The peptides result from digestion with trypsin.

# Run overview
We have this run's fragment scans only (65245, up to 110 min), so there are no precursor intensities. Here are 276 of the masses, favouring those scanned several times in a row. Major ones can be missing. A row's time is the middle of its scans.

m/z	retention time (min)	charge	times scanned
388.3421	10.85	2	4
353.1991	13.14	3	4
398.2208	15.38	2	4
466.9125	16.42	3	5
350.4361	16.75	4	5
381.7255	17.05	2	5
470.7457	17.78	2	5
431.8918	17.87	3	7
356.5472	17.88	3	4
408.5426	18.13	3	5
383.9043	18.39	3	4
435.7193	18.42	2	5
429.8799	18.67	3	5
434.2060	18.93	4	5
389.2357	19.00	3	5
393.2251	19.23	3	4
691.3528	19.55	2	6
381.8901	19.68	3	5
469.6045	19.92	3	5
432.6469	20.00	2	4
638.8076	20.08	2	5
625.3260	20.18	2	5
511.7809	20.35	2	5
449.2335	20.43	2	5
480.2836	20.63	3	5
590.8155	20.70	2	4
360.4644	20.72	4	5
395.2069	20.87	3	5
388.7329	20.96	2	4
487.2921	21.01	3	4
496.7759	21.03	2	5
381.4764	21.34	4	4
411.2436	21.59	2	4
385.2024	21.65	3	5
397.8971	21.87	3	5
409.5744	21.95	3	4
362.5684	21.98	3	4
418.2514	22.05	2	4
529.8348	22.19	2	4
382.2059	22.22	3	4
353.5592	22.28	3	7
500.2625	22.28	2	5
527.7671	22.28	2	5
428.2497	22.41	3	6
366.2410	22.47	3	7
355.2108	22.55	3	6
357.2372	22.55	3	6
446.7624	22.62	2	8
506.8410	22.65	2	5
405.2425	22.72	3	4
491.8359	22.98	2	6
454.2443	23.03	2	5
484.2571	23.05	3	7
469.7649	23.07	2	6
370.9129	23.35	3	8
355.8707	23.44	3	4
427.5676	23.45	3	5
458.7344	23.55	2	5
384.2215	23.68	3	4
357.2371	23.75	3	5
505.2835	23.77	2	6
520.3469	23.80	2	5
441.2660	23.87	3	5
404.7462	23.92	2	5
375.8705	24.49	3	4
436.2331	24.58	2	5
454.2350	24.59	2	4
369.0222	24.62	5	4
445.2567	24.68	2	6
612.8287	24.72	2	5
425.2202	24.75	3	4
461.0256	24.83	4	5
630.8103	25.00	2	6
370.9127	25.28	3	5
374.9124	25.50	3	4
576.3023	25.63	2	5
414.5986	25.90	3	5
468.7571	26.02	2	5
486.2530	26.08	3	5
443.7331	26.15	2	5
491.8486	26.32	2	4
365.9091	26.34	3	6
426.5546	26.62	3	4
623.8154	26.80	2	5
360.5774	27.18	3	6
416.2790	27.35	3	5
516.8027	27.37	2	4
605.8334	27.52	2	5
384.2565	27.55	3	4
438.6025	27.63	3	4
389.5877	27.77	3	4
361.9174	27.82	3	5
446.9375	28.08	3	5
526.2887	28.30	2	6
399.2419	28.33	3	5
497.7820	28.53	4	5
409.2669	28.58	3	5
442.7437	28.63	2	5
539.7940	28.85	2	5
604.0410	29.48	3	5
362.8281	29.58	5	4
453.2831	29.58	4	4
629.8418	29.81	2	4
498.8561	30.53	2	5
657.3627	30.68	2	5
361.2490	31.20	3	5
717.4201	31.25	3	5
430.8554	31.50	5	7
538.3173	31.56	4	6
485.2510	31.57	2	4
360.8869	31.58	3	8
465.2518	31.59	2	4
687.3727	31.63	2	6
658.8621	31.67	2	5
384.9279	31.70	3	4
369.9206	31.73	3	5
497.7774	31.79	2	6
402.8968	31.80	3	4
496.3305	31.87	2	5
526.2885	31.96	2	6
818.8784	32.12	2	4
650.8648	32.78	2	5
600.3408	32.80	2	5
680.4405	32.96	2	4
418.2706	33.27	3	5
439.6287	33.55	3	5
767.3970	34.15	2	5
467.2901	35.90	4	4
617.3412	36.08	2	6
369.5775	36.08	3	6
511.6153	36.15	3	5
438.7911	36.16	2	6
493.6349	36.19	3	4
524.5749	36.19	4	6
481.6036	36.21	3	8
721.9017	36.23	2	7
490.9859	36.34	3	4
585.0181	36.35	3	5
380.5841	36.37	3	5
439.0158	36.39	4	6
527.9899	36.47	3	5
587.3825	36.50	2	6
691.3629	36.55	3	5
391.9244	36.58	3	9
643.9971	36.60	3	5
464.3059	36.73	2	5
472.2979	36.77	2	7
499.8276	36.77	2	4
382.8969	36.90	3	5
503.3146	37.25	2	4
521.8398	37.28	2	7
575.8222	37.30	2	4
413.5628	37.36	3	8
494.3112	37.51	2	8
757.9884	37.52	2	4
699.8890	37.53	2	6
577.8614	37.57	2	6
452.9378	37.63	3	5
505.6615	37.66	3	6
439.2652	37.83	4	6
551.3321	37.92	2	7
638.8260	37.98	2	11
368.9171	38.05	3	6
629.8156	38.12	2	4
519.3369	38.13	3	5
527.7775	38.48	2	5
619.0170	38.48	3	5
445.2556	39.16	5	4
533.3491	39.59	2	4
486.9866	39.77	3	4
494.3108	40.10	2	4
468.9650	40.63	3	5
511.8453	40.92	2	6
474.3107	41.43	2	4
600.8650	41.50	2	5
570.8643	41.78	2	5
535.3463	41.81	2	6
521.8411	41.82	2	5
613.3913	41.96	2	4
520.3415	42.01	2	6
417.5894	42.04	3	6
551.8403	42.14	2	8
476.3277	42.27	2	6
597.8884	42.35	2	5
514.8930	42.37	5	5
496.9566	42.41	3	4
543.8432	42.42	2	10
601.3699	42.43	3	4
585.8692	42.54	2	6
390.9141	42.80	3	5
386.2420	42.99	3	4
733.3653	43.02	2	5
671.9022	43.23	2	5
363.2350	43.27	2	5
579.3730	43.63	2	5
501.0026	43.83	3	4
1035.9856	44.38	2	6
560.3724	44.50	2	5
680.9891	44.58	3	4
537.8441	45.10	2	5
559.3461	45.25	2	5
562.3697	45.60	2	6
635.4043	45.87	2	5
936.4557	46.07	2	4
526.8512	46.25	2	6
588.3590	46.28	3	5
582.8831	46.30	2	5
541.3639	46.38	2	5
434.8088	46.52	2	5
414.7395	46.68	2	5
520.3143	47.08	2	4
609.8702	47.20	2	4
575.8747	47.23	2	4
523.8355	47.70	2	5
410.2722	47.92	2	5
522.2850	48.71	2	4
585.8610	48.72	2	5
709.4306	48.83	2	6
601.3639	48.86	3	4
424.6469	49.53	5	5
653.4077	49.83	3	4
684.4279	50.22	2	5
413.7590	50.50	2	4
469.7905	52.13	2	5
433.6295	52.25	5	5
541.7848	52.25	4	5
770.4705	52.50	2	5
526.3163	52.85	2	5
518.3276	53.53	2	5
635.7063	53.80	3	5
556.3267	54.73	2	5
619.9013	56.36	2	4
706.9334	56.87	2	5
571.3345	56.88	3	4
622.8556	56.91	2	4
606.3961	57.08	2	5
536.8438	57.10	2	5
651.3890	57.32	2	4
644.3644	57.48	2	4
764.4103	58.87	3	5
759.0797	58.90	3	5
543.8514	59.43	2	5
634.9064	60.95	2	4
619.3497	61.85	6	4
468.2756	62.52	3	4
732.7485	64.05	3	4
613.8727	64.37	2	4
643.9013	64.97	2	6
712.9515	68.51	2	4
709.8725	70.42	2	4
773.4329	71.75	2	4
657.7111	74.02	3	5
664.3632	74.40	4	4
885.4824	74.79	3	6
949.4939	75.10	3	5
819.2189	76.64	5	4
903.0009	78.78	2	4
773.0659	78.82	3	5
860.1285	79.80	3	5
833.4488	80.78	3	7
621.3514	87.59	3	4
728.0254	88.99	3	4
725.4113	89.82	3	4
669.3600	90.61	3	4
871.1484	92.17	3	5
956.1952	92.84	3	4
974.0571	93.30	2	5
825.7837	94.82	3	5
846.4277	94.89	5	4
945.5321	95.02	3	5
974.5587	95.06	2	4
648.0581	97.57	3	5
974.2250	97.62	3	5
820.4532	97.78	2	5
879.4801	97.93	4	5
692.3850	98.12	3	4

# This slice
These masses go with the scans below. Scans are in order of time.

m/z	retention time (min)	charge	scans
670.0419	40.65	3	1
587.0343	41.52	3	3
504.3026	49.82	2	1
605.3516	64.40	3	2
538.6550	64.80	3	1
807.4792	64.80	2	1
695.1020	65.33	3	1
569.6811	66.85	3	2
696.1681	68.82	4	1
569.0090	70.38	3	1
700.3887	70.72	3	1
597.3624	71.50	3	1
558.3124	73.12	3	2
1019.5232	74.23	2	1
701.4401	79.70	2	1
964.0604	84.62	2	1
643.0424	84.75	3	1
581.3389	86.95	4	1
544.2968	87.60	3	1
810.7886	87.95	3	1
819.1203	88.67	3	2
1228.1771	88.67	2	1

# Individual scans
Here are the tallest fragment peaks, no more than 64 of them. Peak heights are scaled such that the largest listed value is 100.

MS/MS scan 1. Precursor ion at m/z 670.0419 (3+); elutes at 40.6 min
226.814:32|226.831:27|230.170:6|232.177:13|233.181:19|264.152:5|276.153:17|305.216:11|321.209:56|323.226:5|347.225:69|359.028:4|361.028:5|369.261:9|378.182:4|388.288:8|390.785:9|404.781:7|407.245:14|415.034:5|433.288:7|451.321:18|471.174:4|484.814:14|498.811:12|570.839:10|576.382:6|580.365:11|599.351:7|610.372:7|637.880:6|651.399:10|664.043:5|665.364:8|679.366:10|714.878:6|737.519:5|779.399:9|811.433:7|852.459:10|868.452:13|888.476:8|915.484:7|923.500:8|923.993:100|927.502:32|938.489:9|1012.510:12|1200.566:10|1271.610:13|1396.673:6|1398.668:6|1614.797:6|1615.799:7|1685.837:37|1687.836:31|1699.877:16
Fragment assignments: 451.321 -> y1, 580.365 -> y2, 651.399 -> y3, 811.433 -> y4, 868.452 -> y5, 1012.510 -> y7, 1200.566 -> y9, 1271.610 -> y10, 737.519 -> b1, 369.261 -> b1²⁺, 404.781 -> b2²⁺, 433.288 -> b3²⁺, 498.811 -> b4²⁺, 570.839 -> b6²⁺, 599.351 -> b7²⁺, 679.366 -> b8²⁺, 714.878 -> b9²⁺, 779.399 -> b10²⁺, 664.043 -> precursor-H2O³⁺, 305.216 -> intact tag
Proposed sequence: [TMTpro]-K[TMTpro]AGMGSGC[Carbamidomethyl]AEK[TMTpro], 99%

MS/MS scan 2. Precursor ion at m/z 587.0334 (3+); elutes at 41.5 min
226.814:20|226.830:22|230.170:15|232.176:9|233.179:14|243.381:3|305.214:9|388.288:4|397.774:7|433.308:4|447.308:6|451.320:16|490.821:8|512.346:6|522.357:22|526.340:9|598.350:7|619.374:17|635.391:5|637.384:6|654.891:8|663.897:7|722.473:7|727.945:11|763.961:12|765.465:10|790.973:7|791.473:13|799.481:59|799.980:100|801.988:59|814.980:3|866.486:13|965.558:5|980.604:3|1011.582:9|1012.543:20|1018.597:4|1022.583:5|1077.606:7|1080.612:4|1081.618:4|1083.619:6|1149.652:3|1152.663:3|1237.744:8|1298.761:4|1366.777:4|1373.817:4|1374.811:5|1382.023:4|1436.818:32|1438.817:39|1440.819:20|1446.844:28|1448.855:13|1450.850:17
Fragment assignments: 451.320 -> y1, 522.357 -> y2, 637.384 -> y3, 866.486 -> y6, 965.558 -> y7, 397.774 -> b2²⁺, 447.308 -> b3²⁺, 490.821 -> b4²⁺, 526.340 -> b5²⁺, 1237.744 -> b7, 619.374 -> b7²⁺, 654.891 -> b8²⁺, 433.308 -> y1-H2O, 305.214 -> intact tag
Proposed sequence: [TMTpro]-GK[TMTpro]VSAADAK[TMTpro], 99%

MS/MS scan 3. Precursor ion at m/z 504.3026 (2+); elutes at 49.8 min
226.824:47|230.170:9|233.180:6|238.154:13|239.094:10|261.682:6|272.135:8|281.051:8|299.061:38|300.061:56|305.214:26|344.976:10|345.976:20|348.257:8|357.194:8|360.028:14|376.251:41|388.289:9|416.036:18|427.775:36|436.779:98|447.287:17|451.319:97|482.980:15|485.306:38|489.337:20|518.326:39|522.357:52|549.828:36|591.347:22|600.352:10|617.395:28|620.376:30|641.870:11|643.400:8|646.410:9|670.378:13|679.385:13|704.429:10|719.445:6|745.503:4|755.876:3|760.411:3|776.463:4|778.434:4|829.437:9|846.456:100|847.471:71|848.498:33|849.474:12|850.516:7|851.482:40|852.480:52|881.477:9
Fragment assignments: 376.251 -> b1, 489.337 -> b2, 620.376 -> b3, 719.445 -> b4, 776.463 -> b5, 272.135 -> y3-NH3, 348.257 -> a1, 305.214 -> intact tag
Proposed sequence: [TMTpro]-ALMVGGR, 90%

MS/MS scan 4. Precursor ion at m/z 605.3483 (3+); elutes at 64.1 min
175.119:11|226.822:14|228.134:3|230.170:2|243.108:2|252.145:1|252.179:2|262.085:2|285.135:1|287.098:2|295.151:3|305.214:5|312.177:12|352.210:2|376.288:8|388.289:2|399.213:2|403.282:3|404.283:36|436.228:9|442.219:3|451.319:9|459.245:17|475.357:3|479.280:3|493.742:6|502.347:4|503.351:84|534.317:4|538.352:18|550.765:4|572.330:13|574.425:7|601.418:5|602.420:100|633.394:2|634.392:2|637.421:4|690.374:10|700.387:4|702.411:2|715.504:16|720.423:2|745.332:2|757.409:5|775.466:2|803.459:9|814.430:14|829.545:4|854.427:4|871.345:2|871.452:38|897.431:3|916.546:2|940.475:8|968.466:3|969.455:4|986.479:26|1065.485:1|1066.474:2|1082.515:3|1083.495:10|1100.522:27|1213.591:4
Fragment assignments: 175.119 -> y1, 312.177 -> y2, 459.245 -> y3, 572.330 -> y4, 700.387 -> y5, 757.409 -> y6, 814.430 -> y7, 871.452 -> y8, 436.228 -> y8²⁺, 404.283 -> b1, 503.351 -> b2, 602.420 -> b3, 715.504 -> b4, 829.545 -> b5, 295.151 -> y2-NH3, 442.219 -> y3-NH3, 854.427 -> y8-NH3, 968.466 -> y9-NH3, 1082.515 -> y10-NH3, 376.288 -> a1, 475.357 -> a2, 574.425 -> a3, 228.134 -> int. IN, 243.108 -> int. GGQ, 285.135 -> int. FH, 305.214 -> intact tag
Proposed sequence: [TMTpro]-VVVINNGGGQIFHR, 99%

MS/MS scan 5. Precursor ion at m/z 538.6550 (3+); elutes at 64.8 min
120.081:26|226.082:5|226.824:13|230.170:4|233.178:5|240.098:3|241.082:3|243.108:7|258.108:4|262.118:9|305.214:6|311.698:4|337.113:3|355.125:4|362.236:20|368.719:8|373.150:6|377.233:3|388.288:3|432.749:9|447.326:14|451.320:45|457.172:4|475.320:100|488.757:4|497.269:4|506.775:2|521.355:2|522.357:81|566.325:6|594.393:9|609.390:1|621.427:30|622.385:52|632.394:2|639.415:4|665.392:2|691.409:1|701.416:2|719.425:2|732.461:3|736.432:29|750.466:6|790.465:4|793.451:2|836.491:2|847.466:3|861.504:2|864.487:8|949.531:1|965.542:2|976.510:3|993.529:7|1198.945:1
Fragment assignments: 451.320 -> y1, 522.357 -> y2, 621.427 -> y3, 750.466 -> y4, 362.236 -> b1, 475.320 -> b2, 622.385 -> b3, 736.432 -> b4, 864.487 -> b5, 993.529 -> b6, 732.461 -> y4-H2O, 861.504 -> y5-NH3, 847.466 -> b5-NH3, 976.510 -> b6-NH3, 447.326 -> a2, 594.393 -> a3, 836.491 -> a5, 965.542 -> a6, 240.098 -> int. QE-H2O, 243.108 -> int. NQ, 258.108 -> int. QE, 262.118 -> int. FN, 120.081 -> F immonium, 305.214 -> intact tag
Proposed sequence: [TMTpro]-GLFNQEVAK[TMTpro], 99%
Likely co-fragmented peptide: [TMTpro]-IVDSAITSAK[TMTpro], charge 3, m/z 538.33; its peaks: 609.390 -> y3, 632.394 -> b3, 719.425 -> b4, 790.465 -> b5

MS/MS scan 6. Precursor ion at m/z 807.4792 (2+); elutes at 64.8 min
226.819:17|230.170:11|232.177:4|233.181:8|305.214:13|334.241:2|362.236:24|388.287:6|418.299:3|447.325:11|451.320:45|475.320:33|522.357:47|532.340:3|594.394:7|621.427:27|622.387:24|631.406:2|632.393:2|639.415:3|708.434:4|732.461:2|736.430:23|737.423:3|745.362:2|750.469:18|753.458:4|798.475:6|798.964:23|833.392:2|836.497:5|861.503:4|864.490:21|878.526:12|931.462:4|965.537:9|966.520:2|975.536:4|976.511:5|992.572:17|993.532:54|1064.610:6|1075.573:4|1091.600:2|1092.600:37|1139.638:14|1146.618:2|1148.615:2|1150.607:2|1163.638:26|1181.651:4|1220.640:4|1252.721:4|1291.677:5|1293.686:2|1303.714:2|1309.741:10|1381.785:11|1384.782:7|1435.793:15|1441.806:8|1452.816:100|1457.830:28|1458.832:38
The same neutral mass as scan 5, in a different charge state and at about the same time. Shared peaks include that scan's b3, b4, b5, b6, y1, y2, y3 and y4.
Fragment assignments: 451.320 -> y1, 522.357 -> y2, 621.427 -> y3, 750.469 -> y4, 878.526 -> y5, 992.572 -> y6, 1139.638 -> y7, 1252.721 -> y8, 362.236 -> b1, 475.320 -> b2, 622.387 -> b3, 736.430 -> b4, 864.490 -> b5, 993.532 -> b6, 1092.600 -> b7, 1163.638 -> b8, 732.461 -> y4-H2O, 861.503 -> y5-NH3, 976.511 -> b6-NH3, 1075.573 -> b7-NH3, 1146.618 -> b8-NH3, 334.241 -> a1, 447.325 -> a2, 594.394 -> a3, 708.434 -> a4, 836.497 -> a5, 965.537 -> a6, 1064.610 -> a7, 798.475 -> precursor-H2O²⁺, 798.964 -> precursor-NH3²⁺, 305.214 -> intact tag
Proposed sequence: [TMTpro]-GLFNQEVAK[TMTpro], 99%

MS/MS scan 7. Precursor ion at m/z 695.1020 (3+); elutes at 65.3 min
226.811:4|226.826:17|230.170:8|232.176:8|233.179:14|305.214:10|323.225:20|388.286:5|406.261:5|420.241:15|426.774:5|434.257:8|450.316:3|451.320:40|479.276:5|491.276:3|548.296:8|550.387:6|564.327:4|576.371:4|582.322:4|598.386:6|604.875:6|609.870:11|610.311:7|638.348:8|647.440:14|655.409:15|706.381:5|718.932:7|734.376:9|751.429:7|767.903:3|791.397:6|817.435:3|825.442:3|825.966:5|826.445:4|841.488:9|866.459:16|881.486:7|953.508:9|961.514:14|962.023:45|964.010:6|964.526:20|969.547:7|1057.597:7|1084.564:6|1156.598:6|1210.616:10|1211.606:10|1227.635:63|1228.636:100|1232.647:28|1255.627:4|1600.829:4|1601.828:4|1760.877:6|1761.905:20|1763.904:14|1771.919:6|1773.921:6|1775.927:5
Fragment assignments: 451.320 -> y1, 550.387 -> y2, 647.440 -> y3, 426.774 -> b2²⁺, 576.371 -> b5²⁺, 604.875 -> b6²⁺, 718.932 -> b8²⁺, 305.214 -> intact tag
Proposed sequence: [TMTpro]-K[TMTpro]DISVGIDPVK[TMTpro], 90%

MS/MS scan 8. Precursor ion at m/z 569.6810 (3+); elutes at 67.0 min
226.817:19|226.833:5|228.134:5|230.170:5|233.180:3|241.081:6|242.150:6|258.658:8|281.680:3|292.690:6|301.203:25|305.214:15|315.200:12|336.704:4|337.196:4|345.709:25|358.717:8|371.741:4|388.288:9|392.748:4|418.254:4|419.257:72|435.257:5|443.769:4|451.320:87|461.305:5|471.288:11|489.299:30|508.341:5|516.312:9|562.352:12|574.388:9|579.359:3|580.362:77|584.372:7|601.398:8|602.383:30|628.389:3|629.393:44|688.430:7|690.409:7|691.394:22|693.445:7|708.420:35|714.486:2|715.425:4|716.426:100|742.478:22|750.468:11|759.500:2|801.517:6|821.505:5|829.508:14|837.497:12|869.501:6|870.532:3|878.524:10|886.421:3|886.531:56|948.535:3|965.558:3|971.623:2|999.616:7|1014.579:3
Fragment assignments: 451.320 -> y1, 580.362 -> y2, 693.445 -> y3, 750.468 -> y4, 837.497 -> y5, 965.558 -> y6, 419.257 -> b1, 516.312 -> b2, 629.393 -> b3, 742.478 -> b4, 870.532 -> b5, 562.352 -> y2-H2O, 281.680 -> y2-H2O²⁺, 948.535 -> y6-NH3, 601.398 -> a3, 714.486 -> a4, 305.214 -> intact tag
Proposed sequence: [TMTpro]-NPILQSGLEK[TMTpro], 99%
Likely co-fragmented peptide: [TMTpro]-PSINIGIQEK[TMTpro], charge 3, m/z 569.68; its peaks: 489.299 -> b2, 602.383 -> b3, 708.420 -> y3, 716.426 -> b4, 821.505 -> y4, 829.508 -> b5, 878.524 -> y5, 886.531 -> b6, 999.616 -> b7

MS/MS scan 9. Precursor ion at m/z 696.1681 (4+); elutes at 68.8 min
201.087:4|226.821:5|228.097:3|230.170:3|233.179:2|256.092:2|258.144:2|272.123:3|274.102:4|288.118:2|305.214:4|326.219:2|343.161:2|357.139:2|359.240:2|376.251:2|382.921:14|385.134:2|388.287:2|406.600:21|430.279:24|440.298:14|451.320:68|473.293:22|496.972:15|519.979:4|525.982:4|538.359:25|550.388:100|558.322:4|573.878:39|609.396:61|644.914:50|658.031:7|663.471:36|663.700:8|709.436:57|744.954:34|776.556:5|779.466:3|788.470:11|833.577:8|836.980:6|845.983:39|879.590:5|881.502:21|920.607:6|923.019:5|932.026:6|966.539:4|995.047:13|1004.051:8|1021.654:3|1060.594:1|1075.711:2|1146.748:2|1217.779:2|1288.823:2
Fragment assignments: no assignments
Proposed sequence: no confident match

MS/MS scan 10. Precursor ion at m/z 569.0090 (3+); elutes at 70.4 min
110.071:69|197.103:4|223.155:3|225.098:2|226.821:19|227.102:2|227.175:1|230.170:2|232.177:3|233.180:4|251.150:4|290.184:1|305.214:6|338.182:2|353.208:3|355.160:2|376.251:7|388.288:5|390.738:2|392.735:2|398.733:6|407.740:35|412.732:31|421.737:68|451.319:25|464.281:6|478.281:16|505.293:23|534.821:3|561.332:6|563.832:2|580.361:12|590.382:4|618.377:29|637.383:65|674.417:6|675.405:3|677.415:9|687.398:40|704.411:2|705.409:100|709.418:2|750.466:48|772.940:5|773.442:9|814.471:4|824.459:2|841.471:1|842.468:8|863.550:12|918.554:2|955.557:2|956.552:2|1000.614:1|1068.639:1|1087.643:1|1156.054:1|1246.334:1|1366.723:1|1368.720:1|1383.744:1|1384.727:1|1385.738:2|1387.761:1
Fragment assignments: 451.319 -> y1, 580.361 -> y2, 637.383 -> y3, 750.466 -> y4, 863.550 -> y5, 1000.614 -> y6, 1087.643 -> y7, 376.251 -> b1, 505.293 -> b2, 618.377 -> b3, 705.409 -> b4, 842.468 -> b5, 421.737 -> b5²⁺, 955.557 -> b6, 478.281 -> b6²⁺, 1068.639 -> b7, 534.821 -> b7²⁺, 687.398 -> b4-H2O, 824.459 -> b5-H2O, 412.732 -> b5-H2O²⁺, 590.382 -> a3, 677.415 -> a4, 814.471 -> a5, 197.103 -> int. SH-CO, 223.155 -> int. HL-CO, 225.098 -> int. SH, 227.175 -> int. LL, 251.150 -> int. HL, 338.182 -> int. LSH, 110.071 -> H immonium, 305.214 -> intact tag
Proposed sequence: [TMTpro]-AELSHLLGEK[TMTpro], 99%

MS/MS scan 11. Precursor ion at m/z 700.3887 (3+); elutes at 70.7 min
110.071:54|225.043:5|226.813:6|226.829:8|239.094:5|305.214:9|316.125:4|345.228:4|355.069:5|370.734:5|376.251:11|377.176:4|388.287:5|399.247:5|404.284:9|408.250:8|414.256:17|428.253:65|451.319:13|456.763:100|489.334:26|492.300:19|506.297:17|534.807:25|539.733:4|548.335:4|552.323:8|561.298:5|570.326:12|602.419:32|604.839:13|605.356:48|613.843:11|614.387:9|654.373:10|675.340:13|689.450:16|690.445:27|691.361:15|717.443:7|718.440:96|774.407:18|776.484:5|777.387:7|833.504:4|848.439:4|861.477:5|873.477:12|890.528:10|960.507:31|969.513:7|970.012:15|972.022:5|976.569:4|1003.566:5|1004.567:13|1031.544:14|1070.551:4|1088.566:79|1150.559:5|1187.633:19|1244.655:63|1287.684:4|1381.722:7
Fragment assignments: 377.176 -> y3, 561.298 -> y5, 675.340 -> y6, 774.407 -> y7, 873.477 -> y8, 960.507 -> y9, 1031.544 -> y10, 1088.566 -> y11, 1187.633 -> y12, 1244.655 -> y13, 1381.722 -> y14, 691.361 -> y14²⁺, 848.439 -> y18²⁺, 404.284 -> b1, 548.335 -> b3, 605.356 -> b4, 718.440 -> b5, 428.253 -> b6²⁺, 456.763 -> b7²⁺, 506.297 -> b8²⁺, 534.807 -> b9²⁺, 570.326 -> b10²⁺, 613.843 -> b11²⁺, 1070.551 -> y11-H2O, 604.839 -> b11-H2O²⁺, 654.373 -> b12-H2O²⁺, 690.445 -> a5, 110.071 -> H immonium, 305.214 -> intact tag
Proposed sequence: [TMTpro]-VSGGLHGVGASVVNALSDR, 99%

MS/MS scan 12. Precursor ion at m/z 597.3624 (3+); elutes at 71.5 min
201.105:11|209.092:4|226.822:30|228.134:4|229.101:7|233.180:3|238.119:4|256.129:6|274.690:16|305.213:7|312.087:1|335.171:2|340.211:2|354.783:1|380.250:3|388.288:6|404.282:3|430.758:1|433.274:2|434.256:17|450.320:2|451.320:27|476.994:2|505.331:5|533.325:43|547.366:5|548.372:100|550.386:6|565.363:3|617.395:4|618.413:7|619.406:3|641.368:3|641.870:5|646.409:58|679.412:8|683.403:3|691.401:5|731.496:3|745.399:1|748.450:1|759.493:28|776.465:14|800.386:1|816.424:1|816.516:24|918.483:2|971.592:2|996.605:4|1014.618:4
Fragment assignments: 451.320 -> y1, 548.372 -> y2, 274.690 -> y2²⁺, 679.412 -> y3, 340.211 -> y3²⁺, 776.465 -> y4, 434.256 -> b1, 533.325 -> b2, 646.409 -> b3, 759.493 -> b4, 816.516 -> b5, 1014.618 -> b7, 996.605 -> b7-H2O, 505.331 -> a2, 618.413 -> a3, 731.496 -> a4, 201.105 -> int. PM-CO, 229.101 -> int. PM, 238.119 -> int. GPT-H2O, 256.129 -> int. GPT, 305.213 -> intact tag
Proposed sequence: [TMTpro]-EVIIGPTPMPK[TMTpro], 99%

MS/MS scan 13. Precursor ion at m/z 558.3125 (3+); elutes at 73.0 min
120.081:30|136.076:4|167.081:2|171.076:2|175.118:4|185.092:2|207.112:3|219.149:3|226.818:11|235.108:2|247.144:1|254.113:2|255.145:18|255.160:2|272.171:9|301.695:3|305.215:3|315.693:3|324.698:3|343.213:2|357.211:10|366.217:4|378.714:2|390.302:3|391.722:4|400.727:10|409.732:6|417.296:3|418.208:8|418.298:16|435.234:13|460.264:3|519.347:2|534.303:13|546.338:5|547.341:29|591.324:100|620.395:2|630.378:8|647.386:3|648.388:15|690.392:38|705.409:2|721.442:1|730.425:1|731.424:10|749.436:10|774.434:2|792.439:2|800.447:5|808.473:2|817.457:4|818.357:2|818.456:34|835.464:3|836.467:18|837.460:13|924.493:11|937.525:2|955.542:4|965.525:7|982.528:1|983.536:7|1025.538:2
Fragment assignments: 175.118 -> y1, 272.171 -> y2, 435.234 -> y3, 534.303 -> y4, 591.324 -> y5, 690.392 -> y6, 837.460 -> y7, 924.493 -> y8, 1025.538 -> y9, 418.298 -> b1, 547.341 -> b2, 648.388 -> b3, 749.436 -> b4, 836.467 -> b5, 983.536 -> b6, 255.145 -> y2-NH3, 418.208 -> y3-NH3, 630.378 -> b3-H2O, 731.424 -> b4-H2O, 818.456 -> b5-H2O, 965.525 -> b6-H2O, 390.302 -> a1, 519.347 -> a2, 620.395 -> a3, 721.442 -> a4, 808.473 -> a5, 955.542 -> a6, 207.112 -> int. SF-CO, 219.149 -> int. FV-CO, 235.108 -> int. SF, 247.144 -> int. FV, 120.081 -> F immonium, 136.076 -> Y immonium, 305.215 -> intact tag
Proposed sequence: [TMTpro]-LETTSFVGVYPR, 99%

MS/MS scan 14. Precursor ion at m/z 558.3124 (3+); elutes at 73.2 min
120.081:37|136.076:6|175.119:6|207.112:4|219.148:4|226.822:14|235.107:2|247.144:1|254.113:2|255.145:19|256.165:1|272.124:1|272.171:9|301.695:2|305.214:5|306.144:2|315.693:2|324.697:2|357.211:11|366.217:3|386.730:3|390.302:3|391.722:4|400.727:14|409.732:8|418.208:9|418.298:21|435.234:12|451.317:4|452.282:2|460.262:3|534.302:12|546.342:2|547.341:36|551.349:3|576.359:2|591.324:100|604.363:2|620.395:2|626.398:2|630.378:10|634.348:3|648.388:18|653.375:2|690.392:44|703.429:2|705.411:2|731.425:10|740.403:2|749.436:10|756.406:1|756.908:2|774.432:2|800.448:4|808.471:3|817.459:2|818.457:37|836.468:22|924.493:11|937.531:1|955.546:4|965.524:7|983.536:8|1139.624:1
The same precursor as scan 13 and at about the same time. Shared peaks include that scan's b6, y1, y2, y3, y4, y5, y6 and y8.
Fragment assignments: 175.119 -> y1, 272.171 -> y2, 435.234 -> y3, 534.302 -> y4, 591.324 -> y5, 690.392 -> y6, 924.493 -> y8, 418.298 -> b1, 547.341 -> b2, 648.388 -> b3, 749.436 -> b4, 836.468 -> b5, 983.536 -> b6, 1139.624 -> b8, 255.145 -> y2-NH3, 418.208 -> y3-NH3, 630.378 -> b3-H2O, 731.425 -> b4-H2O, 818.457 -> b5-H2O, 965.524 -> b6-H2O, 390.302 -> a1, 620.395 -> a3, 808.471 -> a5, 955.546 -> a6, 207.112 -> int. SF-CO, 219.148 -> int. FV-CO, 235.107 -> int. SF, 247.144 -> int. FV, 256.165 -> int. VGV, 120.081 -> F immonium, 136.076 -> Y immonium, 305.214 -> intact tag
Proposed sequence: [TMTpro]-LETTSFVGVYPR, 99%

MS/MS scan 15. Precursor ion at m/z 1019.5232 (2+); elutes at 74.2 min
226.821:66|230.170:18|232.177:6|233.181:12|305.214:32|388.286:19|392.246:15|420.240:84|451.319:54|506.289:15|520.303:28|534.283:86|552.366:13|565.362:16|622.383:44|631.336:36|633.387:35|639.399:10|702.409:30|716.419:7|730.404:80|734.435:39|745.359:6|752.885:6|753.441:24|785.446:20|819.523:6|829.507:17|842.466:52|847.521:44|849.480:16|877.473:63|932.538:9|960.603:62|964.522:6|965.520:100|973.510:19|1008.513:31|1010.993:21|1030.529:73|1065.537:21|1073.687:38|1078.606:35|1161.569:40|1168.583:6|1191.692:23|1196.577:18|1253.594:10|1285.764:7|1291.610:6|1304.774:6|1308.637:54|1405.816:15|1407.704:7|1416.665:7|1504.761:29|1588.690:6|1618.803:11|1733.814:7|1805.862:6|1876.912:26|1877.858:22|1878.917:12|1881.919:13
Fragment assignments: 451.319 -> y1, 565.362 -> y2, 622.383 -> y3, 785.446 -> y4, 842.466 -> y5, 973.510 -> y6, 1030.529 -> y7, 1161.569 -> y8, 1308.637 -> y9, 1407.704 -> y10, 1504.761 -> y11, 752.885 -> y11²⁺, 1618.803 -> y12, 420.240 -> b1, 534.283 -> b2, 631.336 -> b3, 730.404 -> b4, 877.473 -> b5, 1008.513 -> b6, 1065.537 -> b7, 1196.577 -> b8, 1253.594 -> b9, 1416.665 -> b10, 1291.610 -> y9-NH3, 392.246 -> a1, 506.289 -> a2, 702.409 -> a4, 849.480 -> a5, 1168.583 -> a8, 305.214 -> intact tag
Proposed sequence: [TMTpro]-DNPVFMGMGYGNK[TMTpro], 99%
Likely co-fragmented peptide: [TMTpro]-SQITIILPDNSTK[TMTpro], charge 2, m/z 1019.61; its peaks: 520.303 -> b2, 552.366 -> y2, 633.387 -> b3, 639.399 -> y3, 734.435 -> b4, 753.441 -> y4, 847.521 -> b5, 960.603 -> b6, 965.520 -> y6, 1073.687 -> b7, 1078.606 -> y7, 1191.692 -> y8, 1285.764 -> b9, 1304.774 -> y9, 1405.816 -> y10

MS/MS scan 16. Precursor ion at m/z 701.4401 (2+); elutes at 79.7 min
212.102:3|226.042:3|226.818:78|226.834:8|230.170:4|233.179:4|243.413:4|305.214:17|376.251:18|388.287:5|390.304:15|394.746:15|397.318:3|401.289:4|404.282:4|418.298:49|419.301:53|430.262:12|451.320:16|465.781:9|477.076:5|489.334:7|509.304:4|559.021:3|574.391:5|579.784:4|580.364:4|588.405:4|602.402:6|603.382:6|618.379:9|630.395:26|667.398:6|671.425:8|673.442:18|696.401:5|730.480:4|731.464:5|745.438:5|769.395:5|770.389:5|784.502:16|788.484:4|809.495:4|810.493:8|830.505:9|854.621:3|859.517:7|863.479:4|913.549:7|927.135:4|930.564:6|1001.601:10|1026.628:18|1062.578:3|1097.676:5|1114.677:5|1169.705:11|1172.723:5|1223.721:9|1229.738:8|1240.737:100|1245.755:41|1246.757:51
Fragment assignments: 401.289 -> y3, 671.425 -> y7, 784.502 -> y8, 913.549 -> y9, 1026.628 -> y10, 376.251 -> b1, 489.334 -> b2, 618.379 -> b3, 731.464 -> b4, 788.484 -> b5, 859.517 -> b6, 930.564 -> b7, 1001.601 -> b8, 1114.677 -> b9, 305.214 -> intact tag
Proposed sequence: [TMTpro]-AIEIGAAALIR, 99%

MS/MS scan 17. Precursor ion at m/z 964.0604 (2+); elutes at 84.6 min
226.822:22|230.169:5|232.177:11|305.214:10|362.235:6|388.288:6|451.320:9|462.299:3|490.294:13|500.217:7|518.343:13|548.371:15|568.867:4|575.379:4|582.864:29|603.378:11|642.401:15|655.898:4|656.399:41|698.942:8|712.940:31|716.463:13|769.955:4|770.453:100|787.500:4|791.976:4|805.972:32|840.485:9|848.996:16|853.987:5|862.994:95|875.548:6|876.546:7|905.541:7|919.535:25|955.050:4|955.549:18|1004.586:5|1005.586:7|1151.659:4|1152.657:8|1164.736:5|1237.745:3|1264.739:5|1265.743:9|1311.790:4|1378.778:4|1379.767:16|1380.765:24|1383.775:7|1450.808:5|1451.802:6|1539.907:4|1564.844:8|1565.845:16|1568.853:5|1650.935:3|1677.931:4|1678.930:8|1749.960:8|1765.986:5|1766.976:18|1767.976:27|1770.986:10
Fragment assignments: 362.235 -> b1, 490.294 -> b2, 603.378 -> b3, 1311.790 -> b6, 656.399 -> b6²⁺, 712.940 -> b7²⁺, 1539.907 -> b8, 770.453 -> b8²⁺, 805.972 -> b9²⁺, 862.994 -> b10²⁺, 919.535 -> b11²⁺, 853.987 -> b10-H2O²⁺, 462.299 -> a2, 575.379 -> a3, 955.050 -> precursor-H2O²⁺, 955.549 -> precursor-NH3²⁺, 305.214 -> intact tag
Proposed sequence: [TMTpro]-GQLK[TMTpro]EFLDANLA, 99%

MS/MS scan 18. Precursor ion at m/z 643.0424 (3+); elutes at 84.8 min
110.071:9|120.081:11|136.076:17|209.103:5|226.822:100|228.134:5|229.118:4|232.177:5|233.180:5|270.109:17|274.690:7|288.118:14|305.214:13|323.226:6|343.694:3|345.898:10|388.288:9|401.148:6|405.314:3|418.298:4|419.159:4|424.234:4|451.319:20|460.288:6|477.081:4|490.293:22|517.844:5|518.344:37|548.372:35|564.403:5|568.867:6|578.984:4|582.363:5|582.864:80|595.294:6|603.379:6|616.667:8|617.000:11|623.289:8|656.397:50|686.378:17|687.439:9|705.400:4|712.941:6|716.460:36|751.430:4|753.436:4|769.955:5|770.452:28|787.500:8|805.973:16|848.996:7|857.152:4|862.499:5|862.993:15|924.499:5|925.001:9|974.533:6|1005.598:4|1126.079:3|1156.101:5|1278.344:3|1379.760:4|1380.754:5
Same neutral mass as scan 17, at another charge and at about the same time. Shared peaks include that scan's b2, b3, b6²⁺, b7²⁺, b8²⁺, b9²⁺ and b10²⁺.
Fragment assignments: 490.293 -> b2, 603.379 -> b3, 518.344 -> b4²⁺, 582.864 -> b5²⁺, 656.397 -> b6²⁺, 712.941 -> b7²⁺, 770.452 -> b8²⁺, 805.973 -> b9²⁺, 862.993 -> b10²⁺, 120.081 -> F immonium, 305.214 -> intact tag
Proposed sequence: [TMTpro]-GQLK[TMTpro]EFLDANLA, 99%

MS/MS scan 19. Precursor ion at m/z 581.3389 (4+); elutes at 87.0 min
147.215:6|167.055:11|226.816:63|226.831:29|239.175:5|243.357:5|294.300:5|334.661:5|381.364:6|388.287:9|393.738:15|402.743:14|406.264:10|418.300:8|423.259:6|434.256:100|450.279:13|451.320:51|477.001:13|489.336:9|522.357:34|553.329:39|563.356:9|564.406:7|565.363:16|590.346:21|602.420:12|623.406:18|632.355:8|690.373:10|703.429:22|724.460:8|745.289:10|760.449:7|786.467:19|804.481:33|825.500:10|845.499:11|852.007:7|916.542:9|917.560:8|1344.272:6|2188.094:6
Fragment assignments: 451.320 -> y1, 565.363 -> y2, 418.300 -> b1, 489.336 -> b2, 602.420 -> b3, 845.499 -> b6, 916.542 -> b7
Proposed sequence: [TMTpro]-LAIAGDAIAIDMAQVNK[TMTpro], 90%

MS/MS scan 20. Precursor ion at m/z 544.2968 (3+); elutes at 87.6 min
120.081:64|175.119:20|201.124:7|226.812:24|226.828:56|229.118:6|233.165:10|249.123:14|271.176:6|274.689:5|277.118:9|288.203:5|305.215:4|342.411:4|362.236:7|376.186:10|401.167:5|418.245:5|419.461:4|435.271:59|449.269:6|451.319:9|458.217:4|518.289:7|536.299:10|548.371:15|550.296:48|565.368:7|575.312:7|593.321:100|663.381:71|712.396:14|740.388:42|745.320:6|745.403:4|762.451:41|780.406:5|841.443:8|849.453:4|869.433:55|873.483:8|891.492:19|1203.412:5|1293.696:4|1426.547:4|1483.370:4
Fragment assignments: 175.119 -> y1, 288.203 -> y2, 435.271 -> y3, 550.296 -> y4, 663.381 -> y5, 762.451 -> y6, 891.492 -> y7, 362.236 -> b1, 449.269 -> b2, 536.299 -> b3, 593.321 -> b4, 740.388 -> b5, 869.433 -> b6, 271.176 -> y2-NH3, 418.245 -> y3-NH3, 873.483 -> y7-H2O, 518.289 -> b3-H2O, 575.312 -> b4-H2O, 712.396 -> a5, 201.124 -> int. EV-CO, 229.118 -> int. EV, 249.123 -> int. FE-CO, 277.118 -> int. FE, 376.186 -> int. FEV, 120.081 -> F immonium, 305.215 -> intact tag
Proposed sequence: [TMTpro]-GSSGFEVLDFIR, 99%

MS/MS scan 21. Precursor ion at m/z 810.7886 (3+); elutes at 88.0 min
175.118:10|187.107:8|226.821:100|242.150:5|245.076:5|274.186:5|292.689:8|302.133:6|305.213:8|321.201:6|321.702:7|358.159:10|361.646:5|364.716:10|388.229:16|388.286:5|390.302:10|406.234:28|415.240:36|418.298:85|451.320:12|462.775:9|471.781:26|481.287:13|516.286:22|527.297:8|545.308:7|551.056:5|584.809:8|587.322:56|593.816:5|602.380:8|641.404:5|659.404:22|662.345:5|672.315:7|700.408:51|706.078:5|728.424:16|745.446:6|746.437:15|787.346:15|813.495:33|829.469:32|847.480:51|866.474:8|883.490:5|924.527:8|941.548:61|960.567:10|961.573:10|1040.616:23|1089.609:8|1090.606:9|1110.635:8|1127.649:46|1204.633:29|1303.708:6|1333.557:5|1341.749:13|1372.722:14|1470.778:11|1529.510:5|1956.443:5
Fragment assignments: 175.118 -> y1, 274.186 -> y2, 388.229 -> y3, 516.286 -> y4, 587.322 -> y5, 700.408 -> y6, 813.495 -> y7, 941.548 -> y8, 1040.616 -> y9, 1127.649 -> y10, 1341.749 -> y12, 1470.778 -> y13, 418.298 -> b1, 602.380 -> b3, 659.404 -> b4, 746.437 -> b5, 847.480 -> b6, 960.567 -> b7, 1089.609 -> b8, 1204.633 -> b9, 1303.708 -> b10, 924.527 -> y8-NH3, 1110.635 -> y10-NH3, 728.424 -> b5-H2O, 829.469 -> b6-H2O, 1372.722 -> b11-H2O, 390.302 -> a1, 187.107 -> int. VS, 242.150 -> int. QL, 245.076 -> int. ED, 302.133 -> int. DVS, 358.159 -> int. LED, 305.213 -> intact tag, 961.573 -> b7 M+1, 1090.606 -> b8 M+1
Proposed sequence: [TMTpro]-LPSGSTLEDVSVQLLAQNVR, 99%

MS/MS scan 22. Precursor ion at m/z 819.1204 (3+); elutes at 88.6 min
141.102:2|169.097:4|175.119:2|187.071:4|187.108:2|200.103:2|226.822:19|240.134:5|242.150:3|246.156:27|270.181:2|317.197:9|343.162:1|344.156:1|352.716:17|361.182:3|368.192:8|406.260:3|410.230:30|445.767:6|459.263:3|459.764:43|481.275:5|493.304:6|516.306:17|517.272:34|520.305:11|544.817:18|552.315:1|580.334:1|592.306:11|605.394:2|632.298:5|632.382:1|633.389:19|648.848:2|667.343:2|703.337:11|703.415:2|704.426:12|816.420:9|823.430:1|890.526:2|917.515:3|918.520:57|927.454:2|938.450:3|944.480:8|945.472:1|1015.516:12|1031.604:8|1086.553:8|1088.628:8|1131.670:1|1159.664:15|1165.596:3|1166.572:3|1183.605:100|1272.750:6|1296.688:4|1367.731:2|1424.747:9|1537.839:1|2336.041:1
Fragment assignments: 175.119 -> y1, 246.156 -> y2, 361.182 -> y3, 517.272 -> y5, 632.298 -> y6, 703.337 -> y7, 816.420 -> y8, 944.480 -> y9, 1015.516 -> y10, 1086.553 -> y11, 1183.605 -> y12, 592.306 -> y12²⁺, 1296.688 -> y13, 648.848 -> y13²⁺, 1367.731 -> y14, 1424.747 -> y15, 1537.839 -> y16, 406.260 -> b1, 520.305 -> b3, 633.389 -> b4, 704.426 -> b5, 918.520 -> b7, 1031.604 -> b8, 1088.628 -> b9, 1159.664 -> b10, 1272.750 -> b11, 344.156 -> y3-NH3, 343.162 -> y7-H2O²⁺, 927.454 -> y9-NH3, 1165.596 -> y12-H2O, 1166.572 -> y12-NH3, 605.394 -> a4, 890.526 -> a7, 1131.670 -> a10, 141.102 -> int. PA-CO, 169.097 -> int. PA, 187.071 -> int. AD, 200.103 -> int. AQ, 240.134 -> int. PAA, 242.150 -> int. QI, 270.181 -> int. VIG, 368.192 -> int. PAAQ, 481.275 -> int. PAAQI, 552.315 -> int. PAAQIA
Proposed sequence: [TMTpro]-TGGLADVIGALPAAQIADGVDAR, 99%

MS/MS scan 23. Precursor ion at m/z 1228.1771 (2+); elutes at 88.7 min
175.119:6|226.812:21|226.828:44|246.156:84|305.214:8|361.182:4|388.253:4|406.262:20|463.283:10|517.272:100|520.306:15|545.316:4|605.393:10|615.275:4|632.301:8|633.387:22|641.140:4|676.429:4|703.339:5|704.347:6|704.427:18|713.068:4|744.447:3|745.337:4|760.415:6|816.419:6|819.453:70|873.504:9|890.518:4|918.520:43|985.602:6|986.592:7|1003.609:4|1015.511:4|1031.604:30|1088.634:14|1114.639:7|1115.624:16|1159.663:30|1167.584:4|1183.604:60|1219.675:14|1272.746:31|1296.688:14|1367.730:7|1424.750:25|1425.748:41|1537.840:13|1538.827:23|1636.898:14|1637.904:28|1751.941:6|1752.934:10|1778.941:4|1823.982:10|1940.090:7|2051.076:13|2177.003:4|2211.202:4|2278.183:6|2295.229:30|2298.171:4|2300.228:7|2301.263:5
The same neutral mass as scan 22, at another charge and at about the same time. Shared peaks include scan 22's y7, y8, y10, y12, y13, y14, y15 and y16.
Fragment assignments: 175.119 -> y1, 246.156 -> y2, 361.182 -> y3, 517.272 -> y5, 632.301 -> y6, 703.339 -> y7, 816.419 -> y8, 1015.511 -> y10, 1183.604 -> y12, 1296.688 -> y13, 1367.730 -> y14, 1424.750 -> y15, 1537.840 -> y16, 1636.898 -> y17, 1751.941 -> y18, 406.262 -> b1, 463.283 -> b2, 520.306 -> b3, 633.387 -> b4, 704.427 -> b5, 819.453 -> b6, 918.520 -> b7, 1031.604 -> b8, 1088.634 -> b9, 1159.663 -> b10, 1272.746 -> b11, 615.275 -> y6-NH3, 760.415 -> y16-H2O²⁺, 605.393 -> a4, 676.429 -> a5, 1003.609 -> a8, 305.214 -> intact tag, 1425.748 -> y15 M+1, 1637.904 -> y17 M+1, 1752.934 -> y18 M+1
Proposed sequence: [TMTpro]-TGGLADVIGALPAAQIADGVDAR, 99%

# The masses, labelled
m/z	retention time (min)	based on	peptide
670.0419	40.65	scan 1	[TMTpro]-K[TMTpro]AGMGSGC[Carbamidomethyl]AEK[TMTpro]
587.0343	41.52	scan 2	[TMTpro]-GK[TMTpro]VSAADAK[TMTpro]
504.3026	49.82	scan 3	[TMTpro]-ALMVGGR
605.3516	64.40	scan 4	[TMTpro]-VVVINNGGGQIFHR
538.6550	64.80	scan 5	[TMTpro]-GLFNQEVAK[TMTpro]
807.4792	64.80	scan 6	[TMTpro]-GLFNQEVAK[TMTpro]
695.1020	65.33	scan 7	[TMTpro]-K[TMTpro]DISVGIDPVK[TMTpro]
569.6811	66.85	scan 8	[TMTpro]-NPILQSGLEK[TMTpro]
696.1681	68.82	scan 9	unlabelled
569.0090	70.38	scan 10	[TMTpro]-AELSHLLGEK[TMTpro]
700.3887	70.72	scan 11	[TMTpro]-VSGGLHGVGASVVNALSDR
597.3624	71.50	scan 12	[TMTpro]-EVIIGPTPMPK[TMTpro]
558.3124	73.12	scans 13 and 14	[TMTpro]-LETTSFVGVYPR
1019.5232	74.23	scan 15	[TMTpro]-DNPVFMGMGYGNK[TMTpro]
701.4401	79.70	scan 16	[TMTpro]-AIEIGAAALIR
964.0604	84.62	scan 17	[TMTpro]-GQLK[TMTpro]EFLDANLA
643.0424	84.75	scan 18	[TMTpro]-GQLK[TMTpro]EFLDANLA
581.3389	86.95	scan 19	[TMTpro]-LAIAGDAIAIDMAQVNK[TMTpro]
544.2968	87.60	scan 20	[TMTpro]-GSSGFEVLDFIR
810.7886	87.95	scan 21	[TMTpro]-LPSGSTLEDVSVQLLAQNVR
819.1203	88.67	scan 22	[TMTpro]-TGGLADVIGALPAAQIADGVDAR
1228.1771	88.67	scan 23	[TMTpro]-TGGLADVIGALPAAQIADGVDAR